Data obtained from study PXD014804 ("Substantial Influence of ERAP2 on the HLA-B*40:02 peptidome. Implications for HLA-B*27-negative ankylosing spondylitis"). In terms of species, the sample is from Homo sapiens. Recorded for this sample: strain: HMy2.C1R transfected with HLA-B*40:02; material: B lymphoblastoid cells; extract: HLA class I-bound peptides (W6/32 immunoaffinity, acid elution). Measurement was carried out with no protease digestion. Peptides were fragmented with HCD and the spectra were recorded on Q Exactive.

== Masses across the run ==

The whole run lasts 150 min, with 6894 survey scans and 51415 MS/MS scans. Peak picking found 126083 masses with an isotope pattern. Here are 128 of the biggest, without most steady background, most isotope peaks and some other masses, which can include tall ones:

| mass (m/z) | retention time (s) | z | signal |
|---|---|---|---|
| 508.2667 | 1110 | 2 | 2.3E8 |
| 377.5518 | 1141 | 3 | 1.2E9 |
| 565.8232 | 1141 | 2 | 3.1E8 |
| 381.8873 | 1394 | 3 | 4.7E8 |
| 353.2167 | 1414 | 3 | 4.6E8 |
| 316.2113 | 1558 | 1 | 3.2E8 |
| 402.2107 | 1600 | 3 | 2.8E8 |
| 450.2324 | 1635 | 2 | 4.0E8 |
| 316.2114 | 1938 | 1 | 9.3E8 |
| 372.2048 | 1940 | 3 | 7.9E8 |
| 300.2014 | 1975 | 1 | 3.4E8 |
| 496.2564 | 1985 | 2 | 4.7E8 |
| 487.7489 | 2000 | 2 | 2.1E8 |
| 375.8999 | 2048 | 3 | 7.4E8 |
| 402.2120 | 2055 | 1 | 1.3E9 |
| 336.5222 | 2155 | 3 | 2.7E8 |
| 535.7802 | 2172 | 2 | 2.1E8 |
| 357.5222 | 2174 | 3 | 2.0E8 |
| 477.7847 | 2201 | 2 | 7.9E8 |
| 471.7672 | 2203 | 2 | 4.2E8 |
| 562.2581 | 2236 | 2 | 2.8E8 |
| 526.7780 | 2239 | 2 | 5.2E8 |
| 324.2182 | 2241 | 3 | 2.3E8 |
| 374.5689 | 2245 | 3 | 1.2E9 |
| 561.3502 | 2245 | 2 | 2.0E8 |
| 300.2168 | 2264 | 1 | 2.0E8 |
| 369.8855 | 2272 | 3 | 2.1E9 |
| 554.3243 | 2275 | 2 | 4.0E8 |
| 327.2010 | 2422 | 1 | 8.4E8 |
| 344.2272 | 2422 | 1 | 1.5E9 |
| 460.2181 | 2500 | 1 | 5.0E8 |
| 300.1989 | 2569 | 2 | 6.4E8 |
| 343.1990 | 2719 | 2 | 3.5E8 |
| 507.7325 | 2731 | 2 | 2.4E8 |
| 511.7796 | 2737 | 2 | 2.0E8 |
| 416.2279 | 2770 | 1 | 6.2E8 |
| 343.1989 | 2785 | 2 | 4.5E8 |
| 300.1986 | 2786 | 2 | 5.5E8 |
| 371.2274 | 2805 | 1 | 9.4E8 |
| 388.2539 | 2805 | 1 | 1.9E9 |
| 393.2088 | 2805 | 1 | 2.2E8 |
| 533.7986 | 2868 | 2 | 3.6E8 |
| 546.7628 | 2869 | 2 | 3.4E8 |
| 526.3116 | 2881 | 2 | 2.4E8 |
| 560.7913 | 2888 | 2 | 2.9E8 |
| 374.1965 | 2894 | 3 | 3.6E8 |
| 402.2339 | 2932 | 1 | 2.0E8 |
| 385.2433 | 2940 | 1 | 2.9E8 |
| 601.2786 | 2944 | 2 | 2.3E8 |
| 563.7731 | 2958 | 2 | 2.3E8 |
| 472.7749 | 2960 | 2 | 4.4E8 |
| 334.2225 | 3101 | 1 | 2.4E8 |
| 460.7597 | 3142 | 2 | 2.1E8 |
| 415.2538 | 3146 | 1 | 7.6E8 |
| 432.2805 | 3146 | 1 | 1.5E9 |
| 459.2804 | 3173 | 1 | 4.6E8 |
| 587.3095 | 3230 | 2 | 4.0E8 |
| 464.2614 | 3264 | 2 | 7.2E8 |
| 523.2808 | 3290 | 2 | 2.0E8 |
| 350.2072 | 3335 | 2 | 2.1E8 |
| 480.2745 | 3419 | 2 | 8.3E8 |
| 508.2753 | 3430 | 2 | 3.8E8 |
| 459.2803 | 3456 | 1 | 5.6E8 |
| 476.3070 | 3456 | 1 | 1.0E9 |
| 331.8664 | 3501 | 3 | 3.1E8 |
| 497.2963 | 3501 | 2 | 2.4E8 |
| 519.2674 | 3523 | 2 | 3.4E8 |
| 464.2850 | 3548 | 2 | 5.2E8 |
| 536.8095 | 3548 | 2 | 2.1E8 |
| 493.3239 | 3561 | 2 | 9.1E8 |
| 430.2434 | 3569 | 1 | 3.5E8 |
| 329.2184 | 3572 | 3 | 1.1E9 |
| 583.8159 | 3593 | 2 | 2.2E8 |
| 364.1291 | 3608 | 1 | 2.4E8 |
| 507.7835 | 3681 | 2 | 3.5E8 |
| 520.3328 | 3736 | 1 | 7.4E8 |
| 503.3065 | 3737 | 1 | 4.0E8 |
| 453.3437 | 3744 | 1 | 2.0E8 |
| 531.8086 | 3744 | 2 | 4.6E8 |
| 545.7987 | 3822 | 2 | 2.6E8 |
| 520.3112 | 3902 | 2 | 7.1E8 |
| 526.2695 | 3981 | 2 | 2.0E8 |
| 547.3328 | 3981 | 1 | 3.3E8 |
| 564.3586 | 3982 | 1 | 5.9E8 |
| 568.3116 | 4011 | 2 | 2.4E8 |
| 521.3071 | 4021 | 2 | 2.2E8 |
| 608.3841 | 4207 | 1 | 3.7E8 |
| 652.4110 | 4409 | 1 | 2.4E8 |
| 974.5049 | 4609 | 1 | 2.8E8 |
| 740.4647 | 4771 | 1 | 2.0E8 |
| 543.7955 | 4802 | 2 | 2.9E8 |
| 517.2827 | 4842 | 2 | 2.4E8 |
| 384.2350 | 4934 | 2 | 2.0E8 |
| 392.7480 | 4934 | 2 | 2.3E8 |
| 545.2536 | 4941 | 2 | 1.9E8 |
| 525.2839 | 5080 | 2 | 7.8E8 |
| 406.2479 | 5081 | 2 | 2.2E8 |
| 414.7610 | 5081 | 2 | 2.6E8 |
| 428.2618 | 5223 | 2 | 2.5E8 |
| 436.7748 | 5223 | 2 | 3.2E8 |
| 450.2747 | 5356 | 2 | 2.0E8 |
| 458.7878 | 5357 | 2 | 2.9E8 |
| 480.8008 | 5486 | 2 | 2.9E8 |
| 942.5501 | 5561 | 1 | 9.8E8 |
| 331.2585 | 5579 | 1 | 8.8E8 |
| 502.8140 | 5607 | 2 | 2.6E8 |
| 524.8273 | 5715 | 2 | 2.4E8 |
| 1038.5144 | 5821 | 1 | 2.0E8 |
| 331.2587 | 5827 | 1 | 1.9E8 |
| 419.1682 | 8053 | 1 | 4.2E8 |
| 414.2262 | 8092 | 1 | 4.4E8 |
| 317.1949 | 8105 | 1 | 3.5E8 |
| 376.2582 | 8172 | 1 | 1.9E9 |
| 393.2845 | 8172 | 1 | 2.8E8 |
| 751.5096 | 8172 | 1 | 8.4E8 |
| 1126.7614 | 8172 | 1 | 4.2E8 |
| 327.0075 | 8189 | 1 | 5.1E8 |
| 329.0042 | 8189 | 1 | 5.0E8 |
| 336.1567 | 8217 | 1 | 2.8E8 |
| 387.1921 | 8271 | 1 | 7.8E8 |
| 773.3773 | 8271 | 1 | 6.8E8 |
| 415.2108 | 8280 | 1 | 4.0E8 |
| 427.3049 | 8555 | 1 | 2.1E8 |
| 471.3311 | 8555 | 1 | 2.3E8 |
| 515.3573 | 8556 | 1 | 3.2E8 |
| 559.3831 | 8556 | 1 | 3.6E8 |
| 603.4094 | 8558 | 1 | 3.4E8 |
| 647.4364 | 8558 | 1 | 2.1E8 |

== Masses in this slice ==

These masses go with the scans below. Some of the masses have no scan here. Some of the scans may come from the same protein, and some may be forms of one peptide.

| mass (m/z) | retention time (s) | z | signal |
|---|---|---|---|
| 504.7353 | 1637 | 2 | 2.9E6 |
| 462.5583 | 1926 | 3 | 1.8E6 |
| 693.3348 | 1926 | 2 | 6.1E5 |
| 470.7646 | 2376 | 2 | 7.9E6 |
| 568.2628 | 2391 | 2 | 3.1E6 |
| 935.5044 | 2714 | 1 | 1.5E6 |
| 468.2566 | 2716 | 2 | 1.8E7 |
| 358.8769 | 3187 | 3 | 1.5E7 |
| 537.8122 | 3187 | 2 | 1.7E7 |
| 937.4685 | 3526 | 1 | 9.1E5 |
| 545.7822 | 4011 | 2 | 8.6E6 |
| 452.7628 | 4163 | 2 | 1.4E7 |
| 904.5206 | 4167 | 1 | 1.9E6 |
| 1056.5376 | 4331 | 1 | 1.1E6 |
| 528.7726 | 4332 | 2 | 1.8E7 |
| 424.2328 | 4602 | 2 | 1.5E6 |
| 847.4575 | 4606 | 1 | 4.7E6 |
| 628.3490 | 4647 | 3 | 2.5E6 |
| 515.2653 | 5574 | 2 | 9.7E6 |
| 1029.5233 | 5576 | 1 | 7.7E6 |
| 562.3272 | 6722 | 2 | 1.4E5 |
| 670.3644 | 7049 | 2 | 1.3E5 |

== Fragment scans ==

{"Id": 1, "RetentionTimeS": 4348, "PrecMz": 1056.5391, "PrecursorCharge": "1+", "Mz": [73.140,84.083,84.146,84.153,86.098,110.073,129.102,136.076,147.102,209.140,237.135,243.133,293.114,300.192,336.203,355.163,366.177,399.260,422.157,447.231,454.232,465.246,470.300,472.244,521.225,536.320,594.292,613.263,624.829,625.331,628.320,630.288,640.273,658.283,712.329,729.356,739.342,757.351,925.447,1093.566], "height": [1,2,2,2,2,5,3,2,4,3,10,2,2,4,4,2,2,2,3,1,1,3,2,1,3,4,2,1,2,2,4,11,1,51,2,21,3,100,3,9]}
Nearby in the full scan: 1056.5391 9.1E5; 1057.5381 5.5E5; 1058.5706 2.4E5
Assignment: YEEVHVPAL
Posterior probability: 99%
From: U5 small nuclear ribonucleoprotein 200 kDa helicase (SNRNP200, O75643)
Ions assigned: {"86.098": "Imm-L/I", "110.073": "Imm-H", "136.076": "Imm-Y", "209.140": "int. VH-CO", "237.135": "int. VH", "293.114": "b2", "300.192": "y3", "336.203": "int. VHV", "366.177": "int. EVH", "399.260": "y4", "422.157": "b3", "465.246": "int. EVHV", "521.225": "b4", "536.320": "y5", "630.288": "a5", "640.273": "b5-H2O", "658.283": "b5", "729.356": "a6", "739.342": "b6-H2O", "757.351": "b6", "925.447": "b8"}

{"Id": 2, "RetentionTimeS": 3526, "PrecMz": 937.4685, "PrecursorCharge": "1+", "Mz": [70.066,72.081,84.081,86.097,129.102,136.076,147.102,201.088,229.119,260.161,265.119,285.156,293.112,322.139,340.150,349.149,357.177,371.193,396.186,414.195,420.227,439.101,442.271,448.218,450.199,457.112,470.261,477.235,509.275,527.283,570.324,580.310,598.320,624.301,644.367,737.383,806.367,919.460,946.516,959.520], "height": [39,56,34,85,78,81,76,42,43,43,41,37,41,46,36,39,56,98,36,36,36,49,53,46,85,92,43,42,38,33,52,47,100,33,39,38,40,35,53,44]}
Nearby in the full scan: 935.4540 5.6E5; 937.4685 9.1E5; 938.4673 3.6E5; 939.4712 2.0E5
Assignment: AEIGVGAYGT
Posterior probability: 90%
From: Cyclin-dependent kinase 4 (CDK4, P11802)
Ions assigned: {"72.081": "Imm-V", "86.097": "Imm-L/I", "136.076": "Imm-Y", "201.088": "b2", "285.156": "int. GVGA", "322.139": "y3-H2O", "340.150": "y3", "349.149": "int. GAYG", "371.193": "b4", "450.199": "y5-H2O", "470.261": "b5", "509.275": "b6-H2O", "527.283": "b6", "570.324": "a7", "580.310": "b7-H2O", "598.320": "b7", "624.301": "y7", "737.383": "y8", "919.460": "precursor-H2O"}

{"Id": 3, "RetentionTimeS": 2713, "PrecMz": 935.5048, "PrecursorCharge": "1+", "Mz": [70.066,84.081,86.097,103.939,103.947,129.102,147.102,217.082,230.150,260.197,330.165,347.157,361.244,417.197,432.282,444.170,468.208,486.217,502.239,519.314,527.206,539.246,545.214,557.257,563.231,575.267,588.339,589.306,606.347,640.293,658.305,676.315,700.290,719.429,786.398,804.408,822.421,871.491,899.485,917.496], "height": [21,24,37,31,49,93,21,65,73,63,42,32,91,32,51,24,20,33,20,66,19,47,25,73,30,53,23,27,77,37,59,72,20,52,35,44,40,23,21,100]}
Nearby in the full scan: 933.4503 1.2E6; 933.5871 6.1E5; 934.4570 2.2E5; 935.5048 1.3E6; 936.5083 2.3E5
Assignment: SEISSATKL
Posterior probability: 99%
From: Transcriptional regulator ATRX (ATRX, P46100)
Ions assigned: {"84.081": "Imm-K-NH3", "86.097": "Imm-L/I", "217.082": "b2", "230.150": "int. TK", "260.197": "y2", "330.165": "b3", "347.157": "int. SSAT", "361.244": "y3", "417.197": "b4", "432.282": "y4", "486.217": "b5-H2O", "519.314": "y5", "557.257": "b6-H2O", "575.267": "b6", "588.339": "y6-H2O", "606.347": "y6", "658.305": "b7-H2O", "676.315": "b7", "719.429": "y7", "786.398": "b8-H2O", "804.408": "b8", "917.496": "precursor-H2O"}

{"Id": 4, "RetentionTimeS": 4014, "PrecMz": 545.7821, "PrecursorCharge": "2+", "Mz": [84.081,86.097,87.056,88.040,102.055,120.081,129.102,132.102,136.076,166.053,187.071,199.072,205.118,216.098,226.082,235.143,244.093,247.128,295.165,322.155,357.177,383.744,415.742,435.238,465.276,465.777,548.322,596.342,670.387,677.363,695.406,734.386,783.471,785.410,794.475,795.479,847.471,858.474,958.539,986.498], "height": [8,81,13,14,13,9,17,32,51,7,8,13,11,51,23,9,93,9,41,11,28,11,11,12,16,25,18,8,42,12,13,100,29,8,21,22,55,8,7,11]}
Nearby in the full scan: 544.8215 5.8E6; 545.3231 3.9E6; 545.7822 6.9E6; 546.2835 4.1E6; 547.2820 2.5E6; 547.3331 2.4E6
Assignment: NEIGELIRM[Oxidation]
Posterior probability: 99%
From: U5 small nuclear ribonucleoprotein 200 kDa helicase (SNRNP200, O75643)
Ions assigned: {"86.097": "Imm-L/I", "87.056": "a1", "102.055": "Imm-E", "166.053": "y1", "187.071": "int. GE", "216.098": "a2", "226.082": "b2-H2O", "244.093": "b2", "322.155": "y2", "357.177": "b3", "435.238": "y3", "548.322": "y4", "670.387": "y6-CH4SO", "677.363": "y5", "734.386": "y6", "783.471": "y7-CH4SO", "847.471": "y7"}

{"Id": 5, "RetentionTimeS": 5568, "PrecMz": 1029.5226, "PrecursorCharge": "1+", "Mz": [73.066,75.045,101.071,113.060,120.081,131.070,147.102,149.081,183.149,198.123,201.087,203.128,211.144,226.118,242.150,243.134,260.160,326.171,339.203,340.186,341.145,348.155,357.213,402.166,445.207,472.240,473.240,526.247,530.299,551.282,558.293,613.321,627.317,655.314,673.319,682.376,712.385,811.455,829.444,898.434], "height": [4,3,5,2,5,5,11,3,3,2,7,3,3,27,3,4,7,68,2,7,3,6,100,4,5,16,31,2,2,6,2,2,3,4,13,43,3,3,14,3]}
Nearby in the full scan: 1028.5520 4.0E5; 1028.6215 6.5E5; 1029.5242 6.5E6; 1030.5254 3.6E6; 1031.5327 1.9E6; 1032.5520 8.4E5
Assignment: AEFPLDPQL
Posterior probability: 99%
From: ATP-dependent RNA helicase DHX15 (DHX15, O43143)
Ions assigned: {"101.071": "Imm-Q", "120.081": "Imm-F", "183.149": "int. PL-CO", "198.123": "int. PQ-CO", "201.087": "b2", "211.144": "int. PL", "226.118": "int. PQ", "242.150": "y2-H2O", "260.160": "y2", "326.171": "int. PLD", "339.203": "y3-H2O", "341.145": "int. DPQ", "348.155": "b3", "357.213": "y3", "445.207": "b4", "472.240": "y4", "473.240": "int. FPLD", "530.299": "a5", "551.282": "int. PLDPQ", "558.293": "b5", "655.314": "b6-H2O", "673.319": "b6", "682.376": "y6", "829.444": "y7", "898.434": "b8"}

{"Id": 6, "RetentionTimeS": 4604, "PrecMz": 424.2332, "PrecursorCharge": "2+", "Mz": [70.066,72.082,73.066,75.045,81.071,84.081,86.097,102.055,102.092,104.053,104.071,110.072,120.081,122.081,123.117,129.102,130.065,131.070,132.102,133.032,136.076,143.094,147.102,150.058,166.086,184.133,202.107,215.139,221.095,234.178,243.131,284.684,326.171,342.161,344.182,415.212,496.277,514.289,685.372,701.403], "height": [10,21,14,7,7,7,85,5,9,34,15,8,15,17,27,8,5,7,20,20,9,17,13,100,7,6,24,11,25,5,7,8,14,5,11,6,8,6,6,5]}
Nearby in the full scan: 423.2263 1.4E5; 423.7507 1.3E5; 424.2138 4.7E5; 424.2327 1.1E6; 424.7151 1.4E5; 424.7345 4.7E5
Assignment: IETIVAAM
Posterior probability: 90%
From: Guanine nucleotide-binding protein G(s) subunit alpha isoforms short (GNAS, P63092)
Ions assigned: {"72.082": "Imm-V", "86.097": "Imm-L/I", "102.055": "Imm-E", "104.053": "Imm-M", "150.058": "y1", "215.139": "a2", "221.095": "y2", "243.131": "b2", "326.171": "b3-H2O", "344.182": "b3"}

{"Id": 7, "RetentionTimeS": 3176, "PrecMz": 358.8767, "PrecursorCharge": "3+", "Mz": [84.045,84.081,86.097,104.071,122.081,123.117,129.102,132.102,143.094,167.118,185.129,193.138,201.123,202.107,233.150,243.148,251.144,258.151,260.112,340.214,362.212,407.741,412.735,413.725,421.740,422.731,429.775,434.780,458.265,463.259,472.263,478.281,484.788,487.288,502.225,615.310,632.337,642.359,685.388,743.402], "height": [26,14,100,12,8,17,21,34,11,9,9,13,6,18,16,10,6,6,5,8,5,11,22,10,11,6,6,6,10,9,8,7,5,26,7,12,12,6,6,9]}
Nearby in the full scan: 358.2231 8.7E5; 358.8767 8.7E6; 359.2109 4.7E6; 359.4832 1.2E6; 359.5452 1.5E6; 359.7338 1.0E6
Assignment: TDREIKVTL
Posterior probability: 99%
From: Cyclin-dependent kinase 4 (CDK4, P11802)
Ions assigned: {"84.045": "Imm-E-H2O", "84.081": "Imm-K-NH3", "86.097": "Imm-L/I", "132.102": "y1", "201.123": "int. VT", "233.150": "y2", "412.735": "b7-H2O 2+", "421.740": "b7 2+", "429.775": "y7 2+", "463.259": "b8-H2O 2+", "472.263": "b8 2+", "478.281": "y8-H2O 2+", "487.288": "y8 2+", "502.225": "b4", "615.310": "b5", "743.402": "b6"}

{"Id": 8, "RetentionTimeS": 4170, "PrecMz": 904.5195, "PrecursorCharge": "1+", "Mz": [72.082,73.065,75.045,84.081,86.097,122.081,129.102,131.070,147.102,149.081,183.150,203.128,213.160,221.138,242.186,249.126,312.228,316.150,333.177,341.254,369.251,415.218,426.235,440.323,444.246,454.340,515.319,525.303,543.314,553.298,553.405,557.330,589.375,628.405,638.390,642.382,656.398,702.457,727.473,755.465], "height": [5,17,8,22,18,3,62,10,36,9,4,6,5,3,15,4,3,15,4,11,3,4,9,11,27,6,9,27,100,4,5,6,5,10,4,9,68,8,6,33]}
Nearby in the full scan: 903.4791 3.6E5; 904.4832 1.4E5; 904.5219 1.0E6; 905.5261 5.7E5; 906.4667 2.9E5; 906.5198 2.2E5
Assignment: SDLKVIVM
Posterior probability: 99%
From: ATP-dependent RNA helicase DHX15 (DHX15, O43143)
Ions assigned: {"72.082": "Imm-V", "84.081": "Imm-K-NH3", "86.097": "Imm-L/I", "213.160": "int. VI", "242.186": "int. LK", "249.126": "y2", "312.228": "int. VIV", "316.150": "b3", "341.254": "int. LKV", "426.235": "b4-H2O", "440.323": "int. KVIV", "444.246": "b4", "454.340": "int. LKVI", "515.319": "a5", "525.303": "b5-H2O", "543.314": "b5", "589.375": "y5", "628.405": "a6", "638.390": "b6-H2O", "656.398": "b6", "702.457": "y6", "727.473": "a7", "755.465": "b7"}

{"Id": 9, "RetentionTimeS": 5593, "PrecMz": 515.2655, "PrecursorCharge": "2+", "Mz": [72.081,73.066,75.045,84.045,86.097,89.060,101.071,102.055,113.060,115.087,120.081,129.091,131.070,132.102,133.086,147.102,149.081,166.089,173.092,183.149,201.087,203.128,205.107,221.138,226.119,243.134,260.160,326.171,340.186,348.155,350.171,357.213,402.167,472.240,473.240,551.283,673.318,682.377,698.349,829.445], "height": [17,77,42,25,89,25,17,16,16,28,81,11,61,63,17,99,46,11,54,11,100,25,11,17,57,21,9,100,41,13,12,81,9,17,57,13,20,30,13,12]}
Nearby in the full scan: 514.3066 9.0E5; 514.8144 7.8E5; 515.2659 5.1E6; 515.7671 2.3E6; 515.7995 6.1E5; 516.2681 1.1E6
The same neutral mass as scan 5, at another charge and at about the same time. Recurring here: scan 5's b2, b3, b6, y2, y3, y4, y6 and y7.
Assignment: AEFPLDPQL
Posterior probability: 99%
From: ATP-dependent RNA helicase DHX15 (DHX15, O43143)
Ions assigned: {"84.045": "Imm-E-H2O", "86.097": "Imm-L/I", "101.071": "Imm-Q", "102.055": "Imm-E", "120.081": "Imm-F", "132.102": "y1", "173.092": "a2", "201.087": "b2", "226.119": "int. PQ", "243.134": "y2-NH3", "260.160": "y2", "326.171": "int. PLD", "340.186": "y3-NH3", "348.155": "b3", "357.213": "y3", "472.240": "y4", "473.240": "int. FPLD", "551.283": "int. PLDPQ", "673.318": "b6", "682.377": "y6", "829.445": "y7"}

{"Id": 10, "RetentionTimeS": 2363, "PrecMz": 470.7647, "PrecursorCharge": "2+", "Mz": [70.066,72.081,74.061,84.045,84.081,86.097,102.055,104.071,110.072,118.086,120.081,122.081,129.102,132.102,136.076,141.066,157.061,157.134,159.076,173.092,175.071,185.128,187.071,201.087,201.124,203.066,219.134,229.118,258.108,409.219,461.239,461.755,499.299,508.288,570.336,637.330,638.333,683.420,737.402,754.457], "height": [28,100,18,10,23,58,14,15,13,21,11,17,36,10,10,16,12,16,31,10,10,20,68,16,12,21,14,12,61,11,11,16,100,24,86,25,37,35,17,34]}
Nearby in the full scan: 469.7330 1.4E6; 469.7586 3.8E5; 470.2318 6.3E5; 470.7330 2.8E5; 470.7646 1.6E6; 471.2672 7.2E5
Assignment: GEALAPRQV
Posterior probability: 99%
From: U5 small nuclear ribonucleoprotein 200 kDa helicase (SNRNP200, O75643)
Ions assigned: {"70.066": "Imm-P", "72.081": "Imm-V", "84.045": "Imm-E-H2O", "86.097": "Imm-L/I", "102.055": "Imm-E", "118.086": "y1", "157.134": "int. AL-CO", "159.076": "a2", "173.092": "int. EA-CO", "185.128": "int. AL", "187.071": "b2", "201.087": "int. EA", "229.118": "y2-NH3", "258.108": "b3", "461.755": "precursor-H2O 2+", "499.299": "y4", "570.336": "y5", "683.420": "y6", "754.457": "y7"}

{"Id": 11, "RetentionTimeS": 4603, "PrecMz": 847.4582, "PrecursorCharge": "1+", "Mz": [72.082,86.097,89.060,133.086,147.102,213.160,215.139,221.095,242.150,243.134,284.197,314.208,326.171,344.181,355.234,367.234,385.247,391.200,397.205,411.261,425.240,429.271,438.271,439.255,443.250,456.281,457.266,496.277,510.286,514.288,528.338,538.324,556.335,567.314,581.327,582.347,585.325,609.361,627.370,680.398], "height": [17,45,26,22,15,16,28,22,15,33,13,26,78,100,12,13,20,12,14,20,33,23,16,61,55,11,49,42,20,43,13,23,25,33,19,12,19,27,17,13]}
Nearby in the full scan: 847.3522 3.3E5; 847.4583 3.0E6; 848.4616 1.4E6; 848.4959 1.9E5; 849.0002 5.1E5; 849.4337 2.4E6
Same neutral mass as scan 6, at another charge and at about the same time. Recurring here: scan 6's b2, b3 and y2.
Assignment: IETIVAAM
Posterior probability: 99%
From: Guanine nucleotide-binding protein G(s) subunit alpha isoforms short (GNAS, P63092)
Ions assigned: {"72.082": "Imm-V", "86.097": "Imm-L/I", "213.160": "int. IV", "215.139": "a2", "221.095": "y2", "242.150": "int. VAA", "243.134": "b2", "284.197": "int. IVA", "314.208": "int. TIV", "344.181": "b3", "355.234": "int. IVAA", "385.247": "int. TIVA", "391.200": "y4", "429.271": "a4", "439.255": "b4-H2O", "443.250": "int. ETIV", "457.266": "b4", "528.338": "a5", "538.324": "b5-H2O", "556.335": "b5", "609.361": "b6-H2O", "627.370": "b6", "680.398": "b7-H2O"}

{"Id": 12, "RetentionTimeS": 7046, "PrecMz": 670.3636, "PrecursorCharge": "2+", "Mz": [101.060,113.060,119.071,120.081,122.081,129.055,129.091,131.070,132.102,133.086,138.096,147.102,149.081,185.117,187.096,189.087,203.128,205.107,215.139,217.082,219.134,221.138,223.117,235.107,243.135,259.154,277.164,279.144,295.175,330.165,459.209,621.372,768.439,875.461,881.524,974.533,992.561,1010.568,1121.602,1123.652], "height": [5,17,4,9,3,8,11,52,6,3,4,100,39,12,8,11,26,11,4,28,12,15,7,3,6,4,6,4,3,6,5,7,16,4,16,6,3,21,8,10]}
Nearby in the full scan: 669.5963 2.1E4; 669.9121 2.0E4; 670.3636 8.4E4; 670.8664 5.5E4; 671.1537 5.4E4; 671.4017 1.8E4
Assignment: SEIELFRVFSL
Posterior probability: 99%
From: U5 small nuclear ribonucleoprotein 200 kDa helicase (SNRNP200, O75643)
Ions assigned: {"120.081": "Imm-F", "132.102": "y1", "189.087": "a2", "217.082": "b2", "219.134": "y2", "330.165": "b3", "459.209": "b4", "621.372": "y5", "768.439": "y6", "875.461": "b7", "881.524": "y7", "974.533": "b8", "992.561": "y8-H2O", "1010.568": "y8", "1121.602": "b9", "1123.652": "y9"}

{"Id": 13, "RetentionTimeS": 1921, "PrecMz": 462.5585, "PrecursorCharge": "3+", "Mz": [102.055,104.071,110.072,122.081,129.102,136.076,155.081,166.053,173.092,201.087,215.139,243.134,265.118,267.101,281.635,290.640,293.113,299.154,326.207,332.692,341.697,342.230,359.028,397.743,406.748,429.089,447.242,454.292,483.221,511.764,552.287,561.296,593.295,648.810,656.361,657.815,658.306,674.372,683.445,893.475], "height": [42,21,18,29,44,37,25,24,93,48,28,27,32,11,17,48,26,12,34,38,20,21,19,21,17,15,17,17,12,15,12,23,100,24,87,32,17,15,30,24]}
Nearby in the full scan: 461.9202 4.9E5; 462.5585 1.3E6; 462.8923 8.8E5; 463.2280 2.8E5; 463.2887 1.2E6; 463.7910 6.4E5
Assignment: AEYEAEKKGLTM[Oxidation]
Posterior probability: 99%
From: Transcriptional regulator ATRX (ATRX, P46100)
Ions assigned: {"102.055": "Imm-E", "136.076": "Imm-Y", "166.053": "y1", "173.092": "a2", "201.087": "b2", "267.101": "y2", "447.242": "y8 2+", "511.764": "y9 2+", "561.296": "y10-CH4SO 2+", "593.295": "y10 2+", "648.810": "y11-H2O 2+", "657.815": "y11 2+", "893.475": "y8"}

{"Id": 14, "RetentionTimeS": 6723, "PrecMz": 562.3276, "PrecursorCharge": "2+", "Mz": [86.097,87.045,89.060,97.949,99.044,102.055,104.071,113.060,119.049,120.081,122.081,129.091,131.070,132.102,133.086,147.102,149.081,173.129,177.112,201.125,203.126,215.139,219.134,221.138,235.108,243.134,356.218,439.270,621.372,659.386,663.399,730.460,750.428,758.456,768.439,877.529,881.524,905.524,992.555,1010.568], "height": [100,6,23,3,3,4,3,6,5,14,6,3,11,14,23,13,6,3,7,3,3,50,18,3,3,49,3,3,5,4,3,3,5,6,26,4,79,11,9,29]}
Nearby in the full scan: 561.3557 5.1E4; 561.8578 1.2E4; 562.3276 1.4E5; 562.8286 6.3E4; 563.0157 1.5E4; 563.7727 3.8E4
Against scan 12, the neutral mass is about 216.07 Da lighter. Recurring here: scan 12's y1, y2, y5, y6, y7 and y8. Moved by the same mass: scan 12's b4 to 243.134 (b2 here), b7 to 659.386 (b5 here), b8 to 758.456 (b6 here), b9 to 905.524 (b7 here).
Assignment: IELFRVFSL
Posterior probability: 99%
From: U5 small nuclear ribonucleoprotein 200 kDa helicase (SNRNP200, O75643)
Ions assigned: {"86.097": "Imm-L/I", "102.055": "Imm-E", "120.081": "Imm-F", "132.102": "y1", "201.125": "y2-H2O", "215.139": "a2", "219.134": "y2", "235.108": "int. FS", "243.134": "b2", "356.218": "b3", "621.372": "y5", "659.386": "b5", "730.460": "a6", "750.428": "y6-H2O", "758.456": "b6", "768.439": "y6", "877.529": "a7", "881.524": "y7", "905.524": "b7", "992.555": "b8", "1010.568": "y8"}

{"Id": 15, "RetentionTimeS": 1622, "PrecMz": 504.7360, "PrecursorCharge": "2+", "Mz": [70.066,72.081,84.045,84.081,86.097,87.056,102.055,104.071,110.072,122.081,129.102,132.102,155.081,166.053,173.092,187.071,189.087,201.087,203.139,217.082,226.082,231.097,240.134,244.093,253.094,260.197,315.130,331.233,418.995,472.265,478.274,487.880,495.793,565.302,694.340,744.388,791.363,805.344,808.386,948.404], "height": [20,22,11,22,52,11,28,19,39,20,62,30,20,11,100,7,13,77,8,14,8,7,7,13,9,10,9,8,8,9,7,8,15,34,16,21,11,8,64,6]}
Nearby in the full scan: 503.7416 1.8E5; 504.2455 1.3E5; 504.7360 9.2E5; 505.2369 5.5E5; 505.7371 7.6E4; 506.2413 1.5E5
Assignment: AENESM[Oxidation]AKI
Posterior probability: 99%
From: Formin-like protein 1 (FMNL1, O95466)
Ions assigned: {"84.045": "Imm-E-H2O", "84.081": "Imm-K-NH3", "86.097": "Imm-L/I", "87.056": "Imm-N", "102.055": "Imm-E", "132.102": "y1", "173.092": "a2", "189.087": "int. ES-CO", "201.087": "b2", "217.082": "int. ES", "226.082": "int. EN-H2O", "244.093": "int. EN", "260.197": "y2", "315.130": "b3", "331.233": "y3", "478.274": "y4", "565.302": "y5", "694.340": "y6", "744.388": "y7-CH4SO", "791.363": "y7-NH3", "808.386": "y7"}

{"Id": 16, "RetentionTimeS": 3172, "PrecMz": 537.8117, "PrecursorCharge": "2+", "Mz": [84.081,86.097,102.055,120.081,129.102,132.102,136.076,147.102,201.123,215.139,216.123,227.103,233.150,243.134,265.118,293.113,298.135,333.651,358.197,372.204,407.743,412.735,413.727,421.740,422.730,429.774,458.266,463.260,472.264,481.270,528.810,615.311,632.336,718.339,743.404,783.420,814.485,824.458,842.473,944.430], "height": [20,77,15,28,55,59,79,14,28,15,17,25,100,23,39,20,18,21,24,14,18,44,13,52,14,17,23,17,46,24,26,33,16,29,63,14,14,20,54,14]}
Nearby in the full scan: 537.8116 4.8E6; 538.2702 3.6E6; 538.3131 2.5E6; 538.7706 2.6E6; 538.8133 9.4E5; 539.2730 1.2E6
The same neutral mass as scan 7, in a different charge state and at about the same time. Shared peaks include that scan's b5, b6, b7 2+, b8 2+, y1, y2 and y7 2+.
Assignment: TDREIKVTL
Posterior probability: 98%
From: Cyclin-dependent kinase 4 (CDK4, P11802)
Ions assigned: {"84.081": "Imm-K-NH3", "86.097": "Imm-L/I", "102.055": "Imm-E", "132.102": "y1", "201.123": "int. VT", "215.139": "y2-H2O", "233.150": "y2", "243.134": "int. EI", "372.204": "b6 2+", "412.735": "b7-H2O 2+", "421.740": "b7 2+", "429.774": "y7 2+", "463.260": "b8-H2O 2+", "472.264": "b8 2+", "528.810": "precursor-H2O 2+", "615.311": "b5", "743.404": "b6", "824.458": "b7-H2O", "842.473": "b7"}
Further peaks fit a co-eluting peptide: YEKPEAPEL (2+, m/z 538.27): b2 293.113, y3 358.197, b6 718.339, y7 783.420, b8 944.430

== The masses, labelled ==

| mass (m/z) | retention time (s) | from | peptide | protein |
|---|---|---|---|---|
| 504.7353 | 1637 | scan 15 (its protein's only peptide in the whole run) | AENESM[Oxidation]AKI | FMNL1 (rests on one peptide) |
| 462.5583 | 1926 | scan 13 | AEYEAEKKGLTM[Oxidation] | ATRX |
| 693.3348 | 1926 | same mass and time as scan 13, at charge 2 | AEYEAEKKGLTM[Oxidation] | ATRX |
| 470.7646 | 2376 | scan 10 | GEALAPRQV | SNRNP200 |
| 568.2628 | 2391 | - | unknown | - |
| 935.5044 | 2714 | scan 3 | SEISSATKL | ATRX |
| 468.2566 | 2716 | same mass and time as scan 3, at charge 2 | SEISSATKL | ATRX |
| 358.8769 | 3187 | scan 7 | TDREIKVTL | CDK4 |
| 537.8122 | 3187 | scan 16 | TDREIKVTL | CDK4 |
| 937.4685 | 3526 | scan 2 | AEIGVGAYGT | CDK4 |
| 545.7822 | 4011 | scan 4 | NEIGELIRM[Oxidation] | SNRNP200 |
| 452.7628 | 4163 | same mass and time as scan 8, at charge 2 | SDLKVIVM | DHX15 |
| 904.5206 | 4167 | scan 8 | SDLKVIVM | DHX15 |
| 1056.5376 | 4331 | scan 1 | YEEVHVPAL | SNRNP200 |
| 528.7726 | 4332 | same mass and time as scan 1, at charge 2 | YEEVHVPAL | SNRNP200 |
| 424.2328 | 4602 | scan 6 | IETIVAAM | GNAS |
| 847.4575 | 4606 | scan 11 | IETIVAAM | GNAS |
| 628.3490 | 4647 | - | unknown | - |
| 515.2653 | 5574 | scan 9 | AEFPLDPQL | DHX15 |
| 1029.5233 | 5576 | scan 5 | AEFPLDPQL | DHX15 |
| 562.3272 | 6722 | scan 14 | IELFRVFSL | SNRNP200 |
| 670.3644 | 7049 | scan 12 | SEIELFRVFSL | SNRNP200 |

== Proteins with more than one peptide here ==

- Scans 1, 4, 10, 12 and 14: 5 peptides of U5 small nuclear ribonucleoprotein 200 kDa helicase (SNRNP200, O75643). These scans cover residues 400-408, 442-450, 1010-1020 and 1159-1167 of its 2136 residues.
- Scans 2, 7 and 16: 2 peptides of Cyclin-dependent kinase 4 (CDK4, P11802). These scans cover residues 10-19 and 83-91 of its 303 residues.
- Scans 3 and 13: 2 peptides of Transcriptional regulator ATRX (ATRX, P46100). These scans cover residues 381-389 and 2276-2287 of its 2492 residues.
- Scans 5, 8 and 9: 2 peptides of ATP-dependent RNA helicase DHX15 (DHX15, O43143). These scans cover residues 284-291 and 563-571 of its 795 residues.